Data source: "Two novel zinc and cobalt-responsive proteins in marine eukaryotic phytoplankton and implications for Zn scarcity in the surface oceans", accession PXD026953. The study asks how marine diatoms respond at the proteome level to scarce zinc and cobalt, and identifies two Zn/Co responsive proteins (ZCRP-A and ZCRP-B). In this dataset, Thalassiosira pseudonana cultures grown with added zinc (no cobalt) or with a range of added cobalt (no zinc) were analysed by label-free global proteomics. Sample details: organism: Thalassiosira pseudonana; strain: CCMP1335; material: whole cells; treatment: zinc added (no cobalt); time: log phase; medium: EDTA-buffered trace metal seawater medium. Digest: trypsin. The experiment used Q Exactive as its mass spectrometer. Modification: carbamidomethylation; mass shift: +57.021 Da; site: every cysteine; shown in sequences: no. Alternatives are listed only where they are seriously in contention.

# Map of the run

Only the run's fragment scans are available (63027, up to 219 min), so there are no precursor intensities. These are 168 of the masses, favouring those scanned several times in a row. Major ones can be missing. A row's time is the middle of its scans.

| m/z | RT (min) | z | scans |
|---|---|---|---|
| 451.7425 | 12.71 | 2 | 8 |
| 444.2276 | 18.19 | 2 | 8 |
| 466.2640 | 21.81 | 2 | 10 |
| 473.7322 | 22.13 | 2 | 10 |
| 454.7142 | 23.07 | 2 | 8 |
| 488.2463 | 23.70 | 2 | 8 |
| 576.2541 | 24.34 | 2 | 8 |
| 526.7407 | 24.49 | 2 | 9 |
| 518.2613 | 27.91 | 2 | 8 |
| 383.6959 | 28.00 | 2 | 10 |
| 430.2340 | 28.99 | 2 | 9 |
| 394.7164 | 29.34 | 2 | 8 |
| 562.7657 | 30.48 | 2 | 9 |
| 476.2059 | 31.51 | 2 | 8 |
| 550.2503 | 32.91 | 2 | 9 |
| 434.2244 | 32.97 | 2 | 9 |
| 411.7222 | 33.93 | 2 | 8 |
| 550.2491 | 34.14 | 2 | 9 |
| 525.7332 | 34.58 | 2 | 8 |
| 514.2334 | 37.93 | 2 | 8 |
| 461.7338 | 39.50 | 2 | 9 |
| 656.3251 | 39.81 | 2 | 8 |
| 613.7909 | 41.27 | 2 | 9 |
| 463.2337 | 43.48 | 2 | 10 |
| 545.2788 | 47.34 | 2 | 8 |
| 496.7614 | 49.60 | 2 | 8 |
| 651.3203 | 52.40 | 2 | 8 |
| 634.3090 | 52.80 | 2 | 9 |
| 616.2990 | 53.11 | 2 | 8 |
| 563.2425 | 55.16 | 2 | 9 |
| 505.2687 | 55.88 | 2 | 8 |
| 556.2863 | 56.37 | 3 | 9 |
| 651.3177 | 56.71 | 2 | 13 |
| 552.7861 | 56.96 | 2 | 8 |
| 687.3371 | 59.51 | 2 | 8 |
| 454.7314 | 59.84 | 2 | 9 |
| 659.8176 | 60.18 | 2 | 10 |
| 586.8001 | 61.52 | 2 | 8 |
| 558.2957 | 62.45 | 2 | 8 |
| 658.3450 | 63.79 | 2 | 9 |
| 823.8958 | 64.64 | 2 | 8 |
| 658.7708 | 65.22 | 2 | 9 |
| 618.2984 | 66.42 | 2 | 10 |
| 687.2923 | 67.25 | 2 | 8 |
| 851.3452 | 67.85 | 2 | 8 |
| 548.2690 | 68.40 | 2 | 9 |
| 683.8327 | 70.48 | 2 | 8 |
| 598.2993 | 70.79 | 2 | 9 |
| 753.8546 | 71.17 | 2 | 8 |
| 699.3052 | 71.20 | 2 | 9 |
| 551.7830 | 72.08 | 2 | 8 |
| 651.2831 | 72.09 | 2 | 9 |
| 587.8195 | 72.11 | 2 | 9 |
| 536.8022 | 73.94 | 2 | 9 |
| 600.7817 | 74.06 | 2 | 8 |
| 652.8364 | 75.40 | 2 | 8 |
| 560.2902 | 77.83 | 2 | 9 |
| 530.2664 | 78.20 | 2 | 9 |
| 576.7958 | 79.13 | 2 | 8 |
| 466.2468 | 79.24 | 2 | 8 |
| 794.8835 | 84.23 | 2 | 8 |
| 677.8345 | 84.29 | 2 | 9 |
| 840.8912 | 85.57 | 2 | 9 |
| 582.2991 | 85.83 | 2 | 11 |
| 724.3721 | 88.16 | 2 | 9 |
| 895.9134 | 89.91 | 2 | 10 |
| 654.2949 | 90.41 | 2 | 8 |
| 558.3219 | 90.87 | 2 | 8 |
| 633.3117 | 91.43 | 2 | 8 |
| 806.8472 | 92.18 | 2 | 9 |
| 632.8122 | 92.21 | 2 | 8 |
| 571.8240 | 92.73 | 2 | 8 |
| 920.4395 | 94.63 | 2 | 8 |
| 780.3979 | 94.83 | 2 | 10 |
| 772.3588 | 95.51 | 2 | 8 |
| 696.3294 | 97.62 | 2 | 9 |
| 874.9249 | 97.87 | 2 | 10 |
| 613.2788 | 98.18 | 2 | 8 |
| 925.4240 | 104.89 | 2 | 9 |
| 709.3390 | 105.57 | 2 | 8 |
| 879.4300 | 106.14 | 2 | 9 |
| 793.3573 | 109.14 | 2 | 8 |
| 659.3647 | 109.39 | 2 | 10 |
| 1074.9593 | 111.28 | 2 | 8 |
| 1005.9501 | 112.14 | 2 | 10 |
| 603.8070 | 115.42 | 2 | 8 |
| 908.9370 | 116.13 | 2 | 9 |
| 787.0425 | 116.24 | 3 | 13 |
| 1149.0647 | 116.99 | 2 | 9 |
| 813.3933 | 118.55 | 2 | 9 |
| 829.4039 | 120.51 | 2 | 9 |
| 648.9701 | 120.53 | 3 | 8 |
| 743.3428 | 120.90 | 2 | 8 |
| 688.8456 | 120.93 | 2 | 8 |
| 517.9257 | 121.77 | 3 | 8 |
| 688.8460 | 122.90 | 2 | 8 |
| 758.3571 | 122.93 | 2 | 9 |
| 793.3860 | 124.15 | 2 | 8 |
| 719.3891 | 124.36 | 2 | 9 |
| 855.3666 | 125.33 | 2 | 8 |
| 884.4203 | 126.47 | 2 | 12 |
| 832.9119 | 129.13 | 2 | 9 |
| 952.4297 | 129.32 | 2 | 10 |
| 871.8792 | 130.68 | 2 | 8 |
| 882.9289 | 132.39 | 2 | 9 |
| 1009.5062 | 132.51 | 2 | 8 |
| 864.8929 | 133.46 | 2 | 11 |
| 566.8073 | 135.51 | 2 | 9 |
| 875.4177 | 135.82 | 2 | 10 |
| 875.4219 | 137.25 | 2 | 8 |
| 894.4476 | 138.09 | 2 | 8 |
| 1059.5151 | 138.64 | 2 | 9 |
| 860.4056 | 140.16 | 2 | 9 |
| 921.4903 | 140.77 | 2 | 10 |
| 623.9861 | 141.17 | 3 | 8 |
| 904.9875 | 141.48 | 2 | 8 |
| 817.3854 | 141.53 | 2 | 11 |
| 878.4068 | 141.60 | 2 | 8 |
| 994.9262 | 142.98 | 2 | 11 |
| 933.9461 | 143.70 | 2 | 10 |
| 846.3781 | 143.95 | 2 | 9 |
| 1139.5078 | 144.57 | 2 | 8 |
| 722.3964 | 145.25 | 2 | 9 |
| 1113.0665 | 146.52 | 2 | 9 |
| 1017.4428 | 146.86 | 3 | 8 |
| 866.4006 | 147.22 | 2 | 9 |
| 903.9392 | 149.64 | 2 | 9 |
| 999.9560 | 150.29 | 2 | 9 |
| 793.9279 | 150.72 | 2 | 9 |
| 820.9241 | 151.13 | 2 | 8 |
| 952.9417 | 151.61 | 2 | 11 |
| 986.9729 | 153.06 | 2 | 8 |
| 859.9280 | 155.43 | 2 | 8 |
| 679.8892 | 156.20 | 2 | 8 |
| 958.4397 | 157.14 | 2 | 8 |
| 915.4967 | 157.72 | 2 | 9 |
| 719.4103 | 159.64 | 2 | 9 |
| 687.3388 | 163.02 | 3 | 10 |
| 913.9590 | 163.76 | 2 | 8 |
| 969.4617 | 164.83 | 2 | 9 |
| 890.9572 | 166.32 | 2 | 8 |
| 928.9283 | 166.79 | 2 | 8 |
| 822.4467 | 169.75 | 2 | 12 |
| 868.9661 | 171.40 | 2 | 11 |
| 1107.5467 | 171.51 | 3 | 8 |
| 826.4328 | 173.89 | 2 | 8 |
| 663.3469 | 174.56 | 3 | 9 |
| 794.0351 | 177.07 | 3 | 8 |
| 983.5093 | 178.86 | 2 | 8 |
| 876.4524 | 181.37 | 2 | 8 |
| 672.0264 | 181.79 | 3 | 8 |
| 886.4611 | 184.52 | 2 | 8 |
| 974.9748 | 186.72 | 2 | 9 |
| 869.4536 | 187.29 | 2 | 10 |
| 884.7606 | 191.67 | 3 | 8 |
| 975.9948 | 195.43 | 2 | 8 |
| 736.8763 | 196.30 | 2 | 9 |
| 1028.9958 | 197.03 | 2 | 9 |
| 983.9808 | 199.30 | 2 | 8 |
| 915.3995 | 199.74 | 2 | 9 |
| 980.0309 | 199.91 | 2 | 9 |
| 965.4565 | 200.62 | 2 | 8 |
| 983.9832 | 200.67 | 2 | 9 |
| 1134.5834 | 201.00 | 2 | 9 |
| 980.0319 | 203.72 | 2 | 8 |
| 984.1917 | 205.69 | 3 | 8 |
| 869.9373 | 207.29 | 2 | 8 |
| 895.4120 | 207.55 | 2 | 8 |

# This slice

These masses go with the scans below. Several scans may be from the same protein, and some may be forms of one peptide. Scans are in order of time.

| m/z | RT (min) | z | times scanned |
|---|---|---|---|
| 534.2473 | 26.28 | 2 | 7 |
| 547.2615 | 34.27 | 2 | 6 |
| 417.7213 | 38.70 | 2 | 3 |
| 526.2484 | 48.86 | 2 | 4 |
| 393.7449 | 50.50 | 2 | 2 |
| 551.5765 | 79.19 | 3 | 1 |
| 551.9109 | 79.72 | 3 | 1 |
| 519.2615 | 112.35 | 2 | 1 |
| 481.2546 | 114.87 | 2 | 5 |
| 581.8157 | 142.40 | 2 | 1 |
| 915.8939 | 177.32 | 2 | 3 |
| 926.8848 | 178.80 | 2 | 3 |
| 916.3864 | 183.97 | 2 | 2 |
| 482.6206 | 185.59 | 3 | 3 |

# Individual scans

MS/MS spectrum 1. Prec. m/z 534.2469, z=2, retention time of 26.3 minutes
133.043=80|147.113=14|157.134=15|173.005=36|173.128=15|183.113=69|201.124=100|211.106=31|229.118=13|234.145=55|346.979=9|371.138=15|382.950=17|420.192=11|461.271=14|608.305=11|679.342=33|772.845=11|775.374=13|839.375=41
Proposed peptides:
1. EVCAM[Oxidation]QVSK (confidence 0.99)
Source protein: Triosephosphate isomerase (TPI3, B8C8U5, Thalassiosira pseudonana)
Fragment annotation: a2 at 201.124, imm. C(cam) at 133.043, y2 at 234.145, y7 at 839.375, y6 at 679.342, b2-H2O at 211.106, b3-H2O at 371.138, y4 at 461.271, y1 at 147.113, b2 at 229.118, y7-CH4SO at 775.374, y5 at 608.305, y7(2+) at 420.192

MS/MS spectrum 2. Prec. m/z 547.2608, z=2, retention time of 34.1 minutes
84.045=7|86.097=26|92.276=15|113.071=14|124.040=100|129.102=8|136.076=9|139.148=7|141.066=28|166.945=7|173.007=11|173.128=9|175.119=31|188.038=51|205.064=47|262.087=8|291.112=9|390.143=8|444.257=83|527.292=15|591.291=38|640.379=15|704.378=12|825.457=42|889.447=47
Proposed peptides:
1. GM[Oxidation]GQIMPTSR (confidence 0.99)
Source protein: Tr-type G domain-containing protein (PHATRDRAFT_35766, B7FZ72, Phaeodactylum tricornutum)
Fragment annotation: y8 at 889.447, b2 at 205.064, y5 at 591.291, y1 at 175.119, b2-CH4SO at 141.066, imm. L/I at 86.097, y6 at 704.378, b4 at 390.143, b3 at 262.087, imm. Q-NH3 at 84.045

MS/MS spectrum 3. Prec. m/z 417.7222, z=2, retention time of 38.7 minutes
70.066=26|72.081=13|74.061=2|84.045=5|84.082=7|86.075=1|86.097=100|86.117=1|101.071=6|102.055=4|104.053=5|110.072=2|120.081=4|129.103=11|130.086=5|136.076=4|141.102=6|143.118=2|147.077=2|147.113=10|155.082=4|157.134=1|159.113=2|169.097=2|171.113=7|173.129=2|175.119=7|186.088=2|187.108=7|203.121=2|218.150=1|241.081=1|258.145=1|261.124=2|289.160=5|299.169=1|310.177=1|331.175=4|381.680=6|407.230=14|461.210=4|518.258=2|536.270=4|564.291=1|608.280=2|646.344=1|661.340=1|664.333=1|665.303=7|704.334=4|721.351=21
Proposed peptides:
1. LGQEPYK (confidence 0.99)
Source protein: The actin binding protein cofilin-like protein (THAPSDRAFT_4830, B8C0E9, Thalassiosira pseudonana)
Fragment annotation: imm. L/I at 86.097, imm. P at 70.066, y6 at 721.351, y3 at 407.230, y1-H2O at 129.103, y1 at 147.113, imm. K-NH3 at 84.082, b2 at 171.113, imm. Q at 101.071, y1-NH3 at 130.086, imm. E-H2O at 84.045, imm. Y at 136.076, imm. E at 102.055, y6-NH3 at 704.334, y4 at 536.270, a2 at 143.118, PY internal at 261.124, y4-H2O at 518.258, GQ internal at 186.088, y5 at 664.333, y2 at 310.177, b3 at 299.169

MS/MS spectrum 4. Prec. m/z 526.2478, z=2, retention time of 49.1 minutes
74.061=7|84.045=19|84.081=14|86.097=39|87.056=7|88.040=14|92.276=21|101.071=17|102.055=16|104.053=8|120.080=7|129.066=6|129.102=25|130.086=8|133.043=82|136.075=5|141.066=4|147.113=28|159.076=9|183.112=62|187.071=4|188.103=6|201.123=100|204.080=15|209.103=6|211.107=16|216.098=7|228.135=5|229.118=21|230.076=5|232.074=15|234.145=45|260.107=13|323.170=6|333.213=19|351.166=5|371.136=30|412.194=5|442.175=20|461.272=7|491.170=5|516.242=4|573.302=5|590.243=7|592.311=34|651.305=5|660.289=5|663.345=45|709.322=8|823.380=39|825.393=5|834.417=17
Against scan 1, this peptide measures about 16.00 Da lighter. Recurring here: scan 1's b2, y1, y2 and y4. Shifted by that mass, divided by the ion's charge: scan 1's y5 to 592.311, y6 to 663.345, y7 to 823.380, y7(2+) to 412.194.
Proposed peptides:
1. EVCAMQVSK (confidence 0.99)
Source protein: Triosephosphate isomerase (TPI3, B8C8U5, Thalassiosira pseudonana)
Fragment annotation: a2 at 201.123, imm. C(cam) at 133.043, y2 at 234.145, y6 at 663.345, y7 at 823.380, y5 at 592.311, b3-H2O at 371.136, y1 at 147.113, y1-H2O at 129.102, b2 at 229.118, b4-H2O at 442.175, y3 at 333.213, imm. E-H2O at 84.045, imm. Q at 101.071, b2-H2O at 211.107, a1 at 102.055, CA-CO internal at 204.080, CA internal at 232.074, imm. K-NH3 at 84.081, VC internal at 260.107, y1-NH3 at 130.086, imm. M at 104.053, y4 at 461.272, y6-H2O(2+) at 323.170, y7(2+) at 412.194, CAMQ internal at 491.170, QV internal at 228.135

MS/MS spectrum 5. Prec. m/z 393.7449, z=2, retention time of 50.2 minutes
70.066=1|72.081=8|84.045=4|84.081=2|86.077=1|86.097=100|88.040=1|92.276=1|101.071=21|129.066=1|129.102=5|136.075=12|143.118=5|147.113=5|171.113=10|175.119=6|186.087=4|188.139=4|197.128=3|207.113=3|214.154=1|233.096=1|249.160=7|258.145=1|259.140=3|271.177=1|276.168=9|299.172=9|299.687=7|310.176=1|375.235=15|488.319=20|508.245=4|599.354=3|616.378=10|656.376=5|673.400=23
Proposed peptides:
1. LGQIVTR (confidence 0.99)
Source protein: Fucoxanthin chlorophyll a/c protein 2 (Lhcf2, B8CEV8, Thalassiosira pseudonana)
Fragment annotation: imm. L/I at 86.097, y6 at 673.400, imm. Q at 101.071, y4 at 488.319, y3 at 375.235, b2 at 171.113, y5 at 616.378, b3 at 299.172, y2 at 276.168, imm. V at 72.081, y5-H2O(2+) at 299.687, y1 at 175.119, y6-NH3 at 656.376, a2 at 143.118, imm. Q-NH3 at 84.045, GQ internal at 186.087, y5-NH3 at 599.354, y2-NH3 at 259.140, a3 at 271.177

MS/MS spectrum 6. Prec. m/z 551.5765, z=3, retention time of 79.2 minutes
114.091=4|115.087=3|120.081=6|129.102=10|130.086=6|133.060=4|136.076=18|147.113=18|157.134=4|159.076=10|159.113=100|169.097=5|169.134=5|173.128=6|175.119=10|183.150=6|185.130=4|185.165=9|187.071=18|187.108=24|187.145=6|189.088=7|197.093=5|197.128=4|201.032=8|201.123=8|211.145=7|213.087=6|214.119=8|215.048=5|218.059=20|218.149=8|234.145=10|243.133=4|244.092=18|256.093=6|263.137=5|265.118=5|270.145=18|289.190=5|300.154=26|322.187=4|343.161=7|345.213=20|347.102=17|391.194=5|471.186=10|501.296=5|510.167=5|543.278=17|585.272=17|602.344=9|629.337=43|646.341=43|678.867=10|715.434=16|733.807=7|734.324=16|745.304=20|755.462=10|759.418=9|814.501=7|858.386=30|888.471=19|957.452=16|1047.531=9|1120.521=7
Proposed peptides:
1. SVGCEYVLCGHSER (confidence 0.99)
Source protein: Triosephosphate isomerase (TPI3, B8C8U5, Thalassiosira pseudonana)
Fragment annotation: a2 at 159.113, y7 at 858.386, b2 at 187.108, y6 at 745.304, imm. Y at 136.076, GCE internal at 347.102, y5 at 585.272, y8 at 957.452, y1 at 175.119, y9 at 1120.521, y12(2+) at 733.807, GCEY internal at 510.167, y3 at 391.194, b2-H2O at 169.097

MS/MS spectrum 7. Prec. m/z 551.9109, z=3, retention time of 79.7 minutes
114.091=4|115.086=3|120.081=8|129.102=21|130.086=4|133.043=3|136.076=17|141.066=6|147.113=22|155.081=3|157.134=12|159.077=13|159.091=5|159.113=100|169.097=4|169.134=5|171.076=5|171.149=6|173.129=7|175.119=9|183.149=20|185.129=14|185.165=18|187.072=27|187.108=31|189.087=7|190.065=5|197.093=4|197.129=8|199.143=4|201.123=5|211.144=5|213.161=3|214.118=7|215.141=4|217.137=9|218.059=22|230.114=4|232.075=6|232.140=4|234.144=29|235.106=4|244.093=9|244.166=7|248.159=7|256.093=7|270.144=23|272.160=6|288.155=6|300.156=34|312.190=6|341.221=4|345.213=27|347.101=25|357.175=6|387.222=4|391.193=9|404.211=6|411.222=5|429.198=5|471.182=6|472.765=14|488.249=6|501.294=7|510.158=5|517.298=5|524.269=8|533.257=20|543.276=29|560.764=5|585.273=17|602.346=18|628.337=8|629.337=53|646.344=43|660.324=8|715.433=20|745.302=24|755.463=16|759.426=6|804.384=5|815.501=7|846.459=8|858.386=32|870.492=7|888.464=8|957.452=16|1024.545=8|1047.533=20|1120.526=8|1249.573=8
Proposed peptides:
1. SVGCEYVLCGHSER at M+1 (confidence 0.99)
Source protein: Triosephosphate isomerase (TPI3, B8C8U5, Thalassiosira pseudonana)
Fragment annotation: a2 at 159.113, y7 at 858.386, b2 at 187.108, GCE internal at 347.101, y6 at 745.302, imm. Y at 136.076, y5 at 585.273, y8 at 957.452, y1 at 175.119, y3 at 391.193, y9 at 1120.526, y10 at 1249.573, y9(2+) at 560.764, b2-H2O at 169.097, imm. C(cam) at 133.043

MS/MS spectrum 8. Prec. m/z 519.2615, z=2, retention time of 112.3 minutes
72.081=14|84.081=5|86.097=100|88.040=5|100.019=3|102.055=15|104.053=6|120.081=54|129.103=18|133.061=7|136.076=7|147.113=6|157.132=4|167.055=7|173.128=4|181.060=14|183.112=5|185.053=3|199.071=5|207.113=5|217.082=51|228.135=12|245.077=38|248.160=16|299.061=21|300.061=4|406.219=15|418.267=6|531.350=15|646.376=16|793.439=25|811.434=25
Proposed peptides:
1. DEFDLGITK (confidence 0.99)
Source protein: Triosephosphate isomerase (TPI3, B8C8U5, Thalassiosira pseudonana)
Fragment annotation: imm. L/I at 86.097, imm. F at 120.081, a2 at 217.082, b2 at 245.077, y7 at 793.439, y1-H2O at 129.103, y6 at 646.376, y2 at 248.160, y5 at 531.350, imm. E at 102.055, y4 at 418.267, y1 at 147.113, imm. K-NH3 at 84.081, a1 at 88.040

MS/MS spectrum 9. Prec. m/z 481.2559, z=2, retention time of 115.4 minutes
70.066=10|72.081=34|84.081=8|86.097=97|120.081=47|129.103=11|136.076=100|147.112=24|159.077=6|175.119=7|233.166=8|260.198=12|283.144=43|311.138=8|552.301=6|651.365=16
Proposed peptides:
1. YFVYEIK (confidence 0.95)
Source protein: The actin binding protein cofilin-like protein (THAPSDRAFT_4830, B8C0E9, Thalassiosira pseudonana)
Fragment annotation: imm. Y at 136.076, imm. L/I at 86.097, imm. F at 120.081, a2 at 283.144, imm. V at 72.081, y1 at 147.112, y5 at 651.365, y2 at 260.198, y1-H2O at 129.103, b2 at 311.138, imm. K-NH3 at 84.081, y4 at 552.301

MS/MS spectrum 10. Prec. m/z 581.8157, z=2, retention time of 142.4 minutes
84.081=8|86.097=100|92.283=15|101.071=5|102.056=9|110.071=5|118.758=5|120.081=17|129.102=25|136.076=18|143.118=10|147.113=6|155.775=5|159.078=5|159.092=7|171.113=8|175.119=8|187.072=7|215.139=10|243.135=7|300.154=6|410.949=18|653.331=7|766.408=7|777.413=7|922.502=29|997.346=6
Proposed peptides: none found

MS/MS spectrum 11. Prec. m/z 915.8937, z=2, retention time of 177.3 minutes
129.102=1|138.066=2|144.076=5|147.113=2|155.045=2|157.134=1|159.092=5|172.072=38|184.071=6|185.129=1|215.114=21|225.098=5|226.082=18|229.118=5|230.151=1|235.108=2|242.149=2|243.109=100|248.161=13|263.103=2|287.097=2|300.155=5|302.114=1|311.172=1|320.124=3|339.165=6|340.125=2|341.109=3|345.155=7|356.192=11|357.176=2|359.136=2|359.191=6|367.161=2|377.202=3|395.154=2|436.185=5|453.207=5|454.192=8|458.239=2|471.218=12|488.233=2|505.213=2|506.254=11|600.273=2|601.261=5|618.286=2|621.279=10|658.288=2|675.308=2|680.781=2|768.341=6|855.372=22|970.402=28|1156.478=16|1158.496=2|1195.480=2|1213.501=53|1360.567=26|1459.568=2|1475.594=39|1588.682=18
Proposed peptides:
1. NGALDFGWDSFDEETK (confidence 0.99)
Source protein: Fucoxanthin chlorophyll a/c protein 2 (Lhcf2, B8CEV8, Thalassiosira pseudonana)
Fragment annotation: b3 at 243.109, y10 at 1213.501, y12 at 1475.594, b2 at 172.072, y8 at 970.402, y11 at 1360.567, y7 at 855.372, a3 at 215.114, y13 at 1588.682, b3-NH3 at 226.082, y9 at 1156.478, y2 at 248.161, b5 at 471.218, b4 at 356.192, b5-NH3 at 454.192, y3-H2O at 359.191, y6 at 768.341, b4-NH3 at 339.165, b3-H2O at 225.098, ALD internal at 300.155, b6-NH3 at 601.261, b5-H2O at 453.207, a2 at 144.076, imm. W at 159.092, LD internal at 229.118, y3 at 377.202, DFG internal at 320.124, y4-H2O at 488.233, y1 at 147.113, SF internal at 235.108, b7-NH3 at 658.288, y10-H2O at 1195.480, DF internal at 263.103, GALD internal at 357.176, GAL internal at 242.149, GWD internal at 359.136, b6-H2O at 600.273, b2-NH3 at 155.045, b7 at 675.308, b6 at 618.286, y1-H2O at 129.102, WD internal at 302.114, y2-H2O at 230.151, AL-CO internal at 157.134, AL internal at 185.129

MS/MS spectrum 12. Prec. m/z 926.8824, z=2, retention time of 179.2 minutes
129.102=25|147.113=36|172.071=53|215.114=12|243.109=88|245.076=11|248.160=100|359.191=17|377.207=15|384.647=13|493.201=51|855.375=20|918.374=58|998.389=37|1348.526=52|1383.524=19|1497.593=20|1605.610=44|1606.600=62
Compared with scan 11, this peptide measures about 21.98 Da heavier. Shared peaks include that scan's b2, b3, y1, y2, y3 and y7. Moved by the same mass: that scan's b5 to 493.201, y12 to 1497.593.
Proposed peptides:
1. NGALDFGWDSFDEETK + a sodium ion in place of a proton (+21.982 Da) (site open) (confidence 0.90)
Source protein: Fucoxanthin chlorophyll a/c protein 2 (Lhcf2, B8CEV8, Thalassiosira pseudonana)
Fragment annotation: y2 at 248.160, b3 at 243.109, b14 iso1 at 1606.600, precursor-NH3(2+) at 918.374, b2 at 172.071, b5 at 493.201, b14 at 1605.610, b9 at 998.389, y1 at 147.113, y1-H2O at 129.102, y12 at 1497.593, y7 at 855.375, y3-H2O at 359.191, y3 at 377.207, a3 at 215.114, DE internal at 245.076

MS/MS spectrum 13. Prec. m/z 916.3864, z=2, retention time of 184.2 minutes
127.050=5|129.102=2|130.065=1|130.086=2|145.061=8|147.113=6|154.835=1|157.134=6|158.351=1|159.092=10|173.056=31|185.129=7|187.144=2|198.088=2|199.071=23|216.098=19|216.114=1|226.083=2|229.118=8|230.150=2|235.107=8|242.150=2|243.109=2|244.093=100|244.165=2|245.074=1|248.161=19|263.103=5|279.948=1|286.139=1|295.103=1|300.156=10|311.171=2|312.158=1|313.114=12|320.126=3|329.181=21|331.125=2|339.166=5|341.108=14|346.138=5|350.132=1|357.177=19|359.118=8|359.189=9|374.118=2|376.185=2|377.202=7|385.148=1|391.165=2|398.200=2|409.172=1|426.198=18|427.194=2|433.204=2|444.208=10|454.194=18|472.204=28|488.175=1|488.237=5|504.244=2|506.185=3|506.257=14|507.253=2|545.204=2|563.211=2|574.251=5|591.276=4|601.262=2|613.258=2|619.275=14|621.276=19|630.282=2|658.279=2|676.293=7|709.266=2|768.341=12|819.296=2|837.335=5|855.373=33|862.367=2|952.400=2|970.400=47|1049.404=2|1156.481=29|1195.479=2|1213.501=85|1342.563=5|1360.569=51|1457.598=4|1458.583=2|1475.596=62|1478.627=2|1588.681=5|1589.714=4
Compared with scan 11, the neutral mass is about 0.99 Da heavier. Recurring here: that scan's y6, y7, y8, y9, y10, y11, y12 and y13. Shifted by that mass: scan 11's b2 to 173.056, b3 to 244.093, b4 to 357.177, b5 to 472.204, b6 to 619.275.
Proposed peptides:
1. N[Deamidated]GALDFGWDSFDEETK (confidence 0.99)
Source protein: Fucoxanthin chlorophyll a/c protein 2 (Lhcf2, B8CEV8, Thalassiosira pseudonana)
Fragment annotation: b3 at 244.093, y10 at 1213.501, y12 at 1475.596, y11 at 1360.569, y8 at 970.400, y7 at 855.373, b2 at 173.056, y9 at 1156.481, b5 at 472.204, a4 at 329.181, b4 at 357.177, y2 at 248.161, y5 at 621.276, a3 at 216.098, b5-H2O at 454.194, b6 at 619.275, y6 at 768.341, ALD internal at 300.156, a5 at 444.208, imm. W at 159.092, y3-H2O at 359.189, a2 at 145.061, LD internal at 229.118, SF internal at 235.107, b7 at 676.293, AL internal at 185.129, y3 at 377.202, y1 at 147.113, AL-CO internal at 157.134, b4-H2O at 339.166, y11-H2O at 1342.563, y4-H2O at 488.237, DF internal at 263.103, y13 at 1588.681, y12-H2O at 1457.598, a6 at 591.276, DFG internal at 320.126, y1-NH3 at 130.086, y12-NH3 at 1458.583, b7-H2O at 658.279, GAL internal at 242.150, DEE internal at 374.118, y10-H2O at 1195.479, b3-H2O at 226.083, b6-H2O at 601.262, b8 at 862.367, LDF internal at 376.185, y2-H2O at 230.150, y1-H2O at 129.102, DSF internal at 350.132

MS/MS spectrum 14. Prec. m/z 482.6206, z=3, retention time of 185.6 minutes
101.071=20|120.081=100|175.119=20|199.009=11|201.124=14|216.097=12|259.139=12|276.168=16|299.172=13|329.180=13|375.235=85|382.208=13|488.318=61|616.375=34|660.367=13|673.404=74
Against scan 5, this peptide measures about 659.36 Da heavier. The peaks in common include scan 5's y1, y2, y3, y4, y5 and y6.
Proposed peptides:
1. ISQLAFLGQIVTR (confidence 0.99)
Source protein: Fucoxanthin chlorophyll a/c protein 2 (Lhcf2, B8CEV8, Thalassiosira pseudonana)
Fragment annotation: imm. F at 120.081, y3 at 375.235, y6 at 673.404, y4 at 488.318, y5 at 616.375, y1 at 175.119, imm. Q at 101.071, y2 at 276.168, b2 at 201.124, b6 at 660.367, b3 at 329.180, LGQ internal at 299.172, y2-NH3 at 259.139, SQ internal at 216.097

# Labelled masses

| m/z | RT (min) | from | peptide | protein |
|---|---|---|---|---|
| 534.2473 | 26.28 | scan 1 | EVCAM[Oxidation]QVSK | TPI3 |
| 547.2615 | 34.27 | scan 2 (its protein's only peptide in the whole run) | GM[Oxidation]GQIMPTSR | Tr-type G domain-containing protein (B7FZ72) (rests on one peptide) |
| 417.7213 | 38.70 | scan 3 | LGQEPYK | The actin binding protein cofilin-like protein (B8C0E9) |
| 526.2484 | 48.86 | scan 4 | EVCAMQVSK | TPI3 |
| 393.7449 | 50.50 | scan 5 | LGQIVTR | Lhcf2 |
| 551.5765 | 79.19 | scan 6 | SVGCEYVLCGHSER | TPI3 |
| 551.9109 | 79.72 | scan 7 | SVGCEYVLCGHSER at M+1 | TPI3 |
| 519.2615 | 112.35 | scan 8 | DEFDLGITK | TPI3 |
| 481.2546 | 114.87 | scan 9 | YFVYEIK | The actin binding protein cofilin-like protein (B8C0E9) |
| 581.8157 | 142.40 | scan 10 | unassigned | - |
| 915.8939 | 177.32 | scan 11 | NGALDFGWDSFDEETK | Lhcf2 |
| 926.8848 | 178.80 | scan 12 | NGALDFGWDSFDEETK with a sodium ion in place of a proton (+21.982 Da) (unlocalised) | Lhcf2 |
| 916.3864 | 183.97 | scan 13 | N[Deamidated]GALDFGWDSFDEETK | Lhcf2 |
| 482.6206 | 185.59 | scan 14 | ISQLAFLGQIVTR | Lhcf2 |

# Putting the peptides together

- Scans 1, 4, 6, 7 and 8: 3 peptides of Triosephosphate isomerase (TPI3, B8C8U5, Thalassiosira pseudonana). These scans cover residues 27-40 and 74-91 of its 195 residues.
- Scans 3 and 9: 2 peptides of The actin binding protein cofilin-like protein (THAPSDRAFT_4830, B8C0E9, Thalassiosira pseudonana). These scans cover residues 20-26 and 29-35 of its 142 residues.
- Scans 5, 11, 12, 13 and 14: 3 peptides of Fucoxanthin chlorophyll a/c protein 2 (Lhcf2, B8CEV8, Thalassiosira pseudonana). These scans cover residues 70-82 and 146-161 of its 198 residues.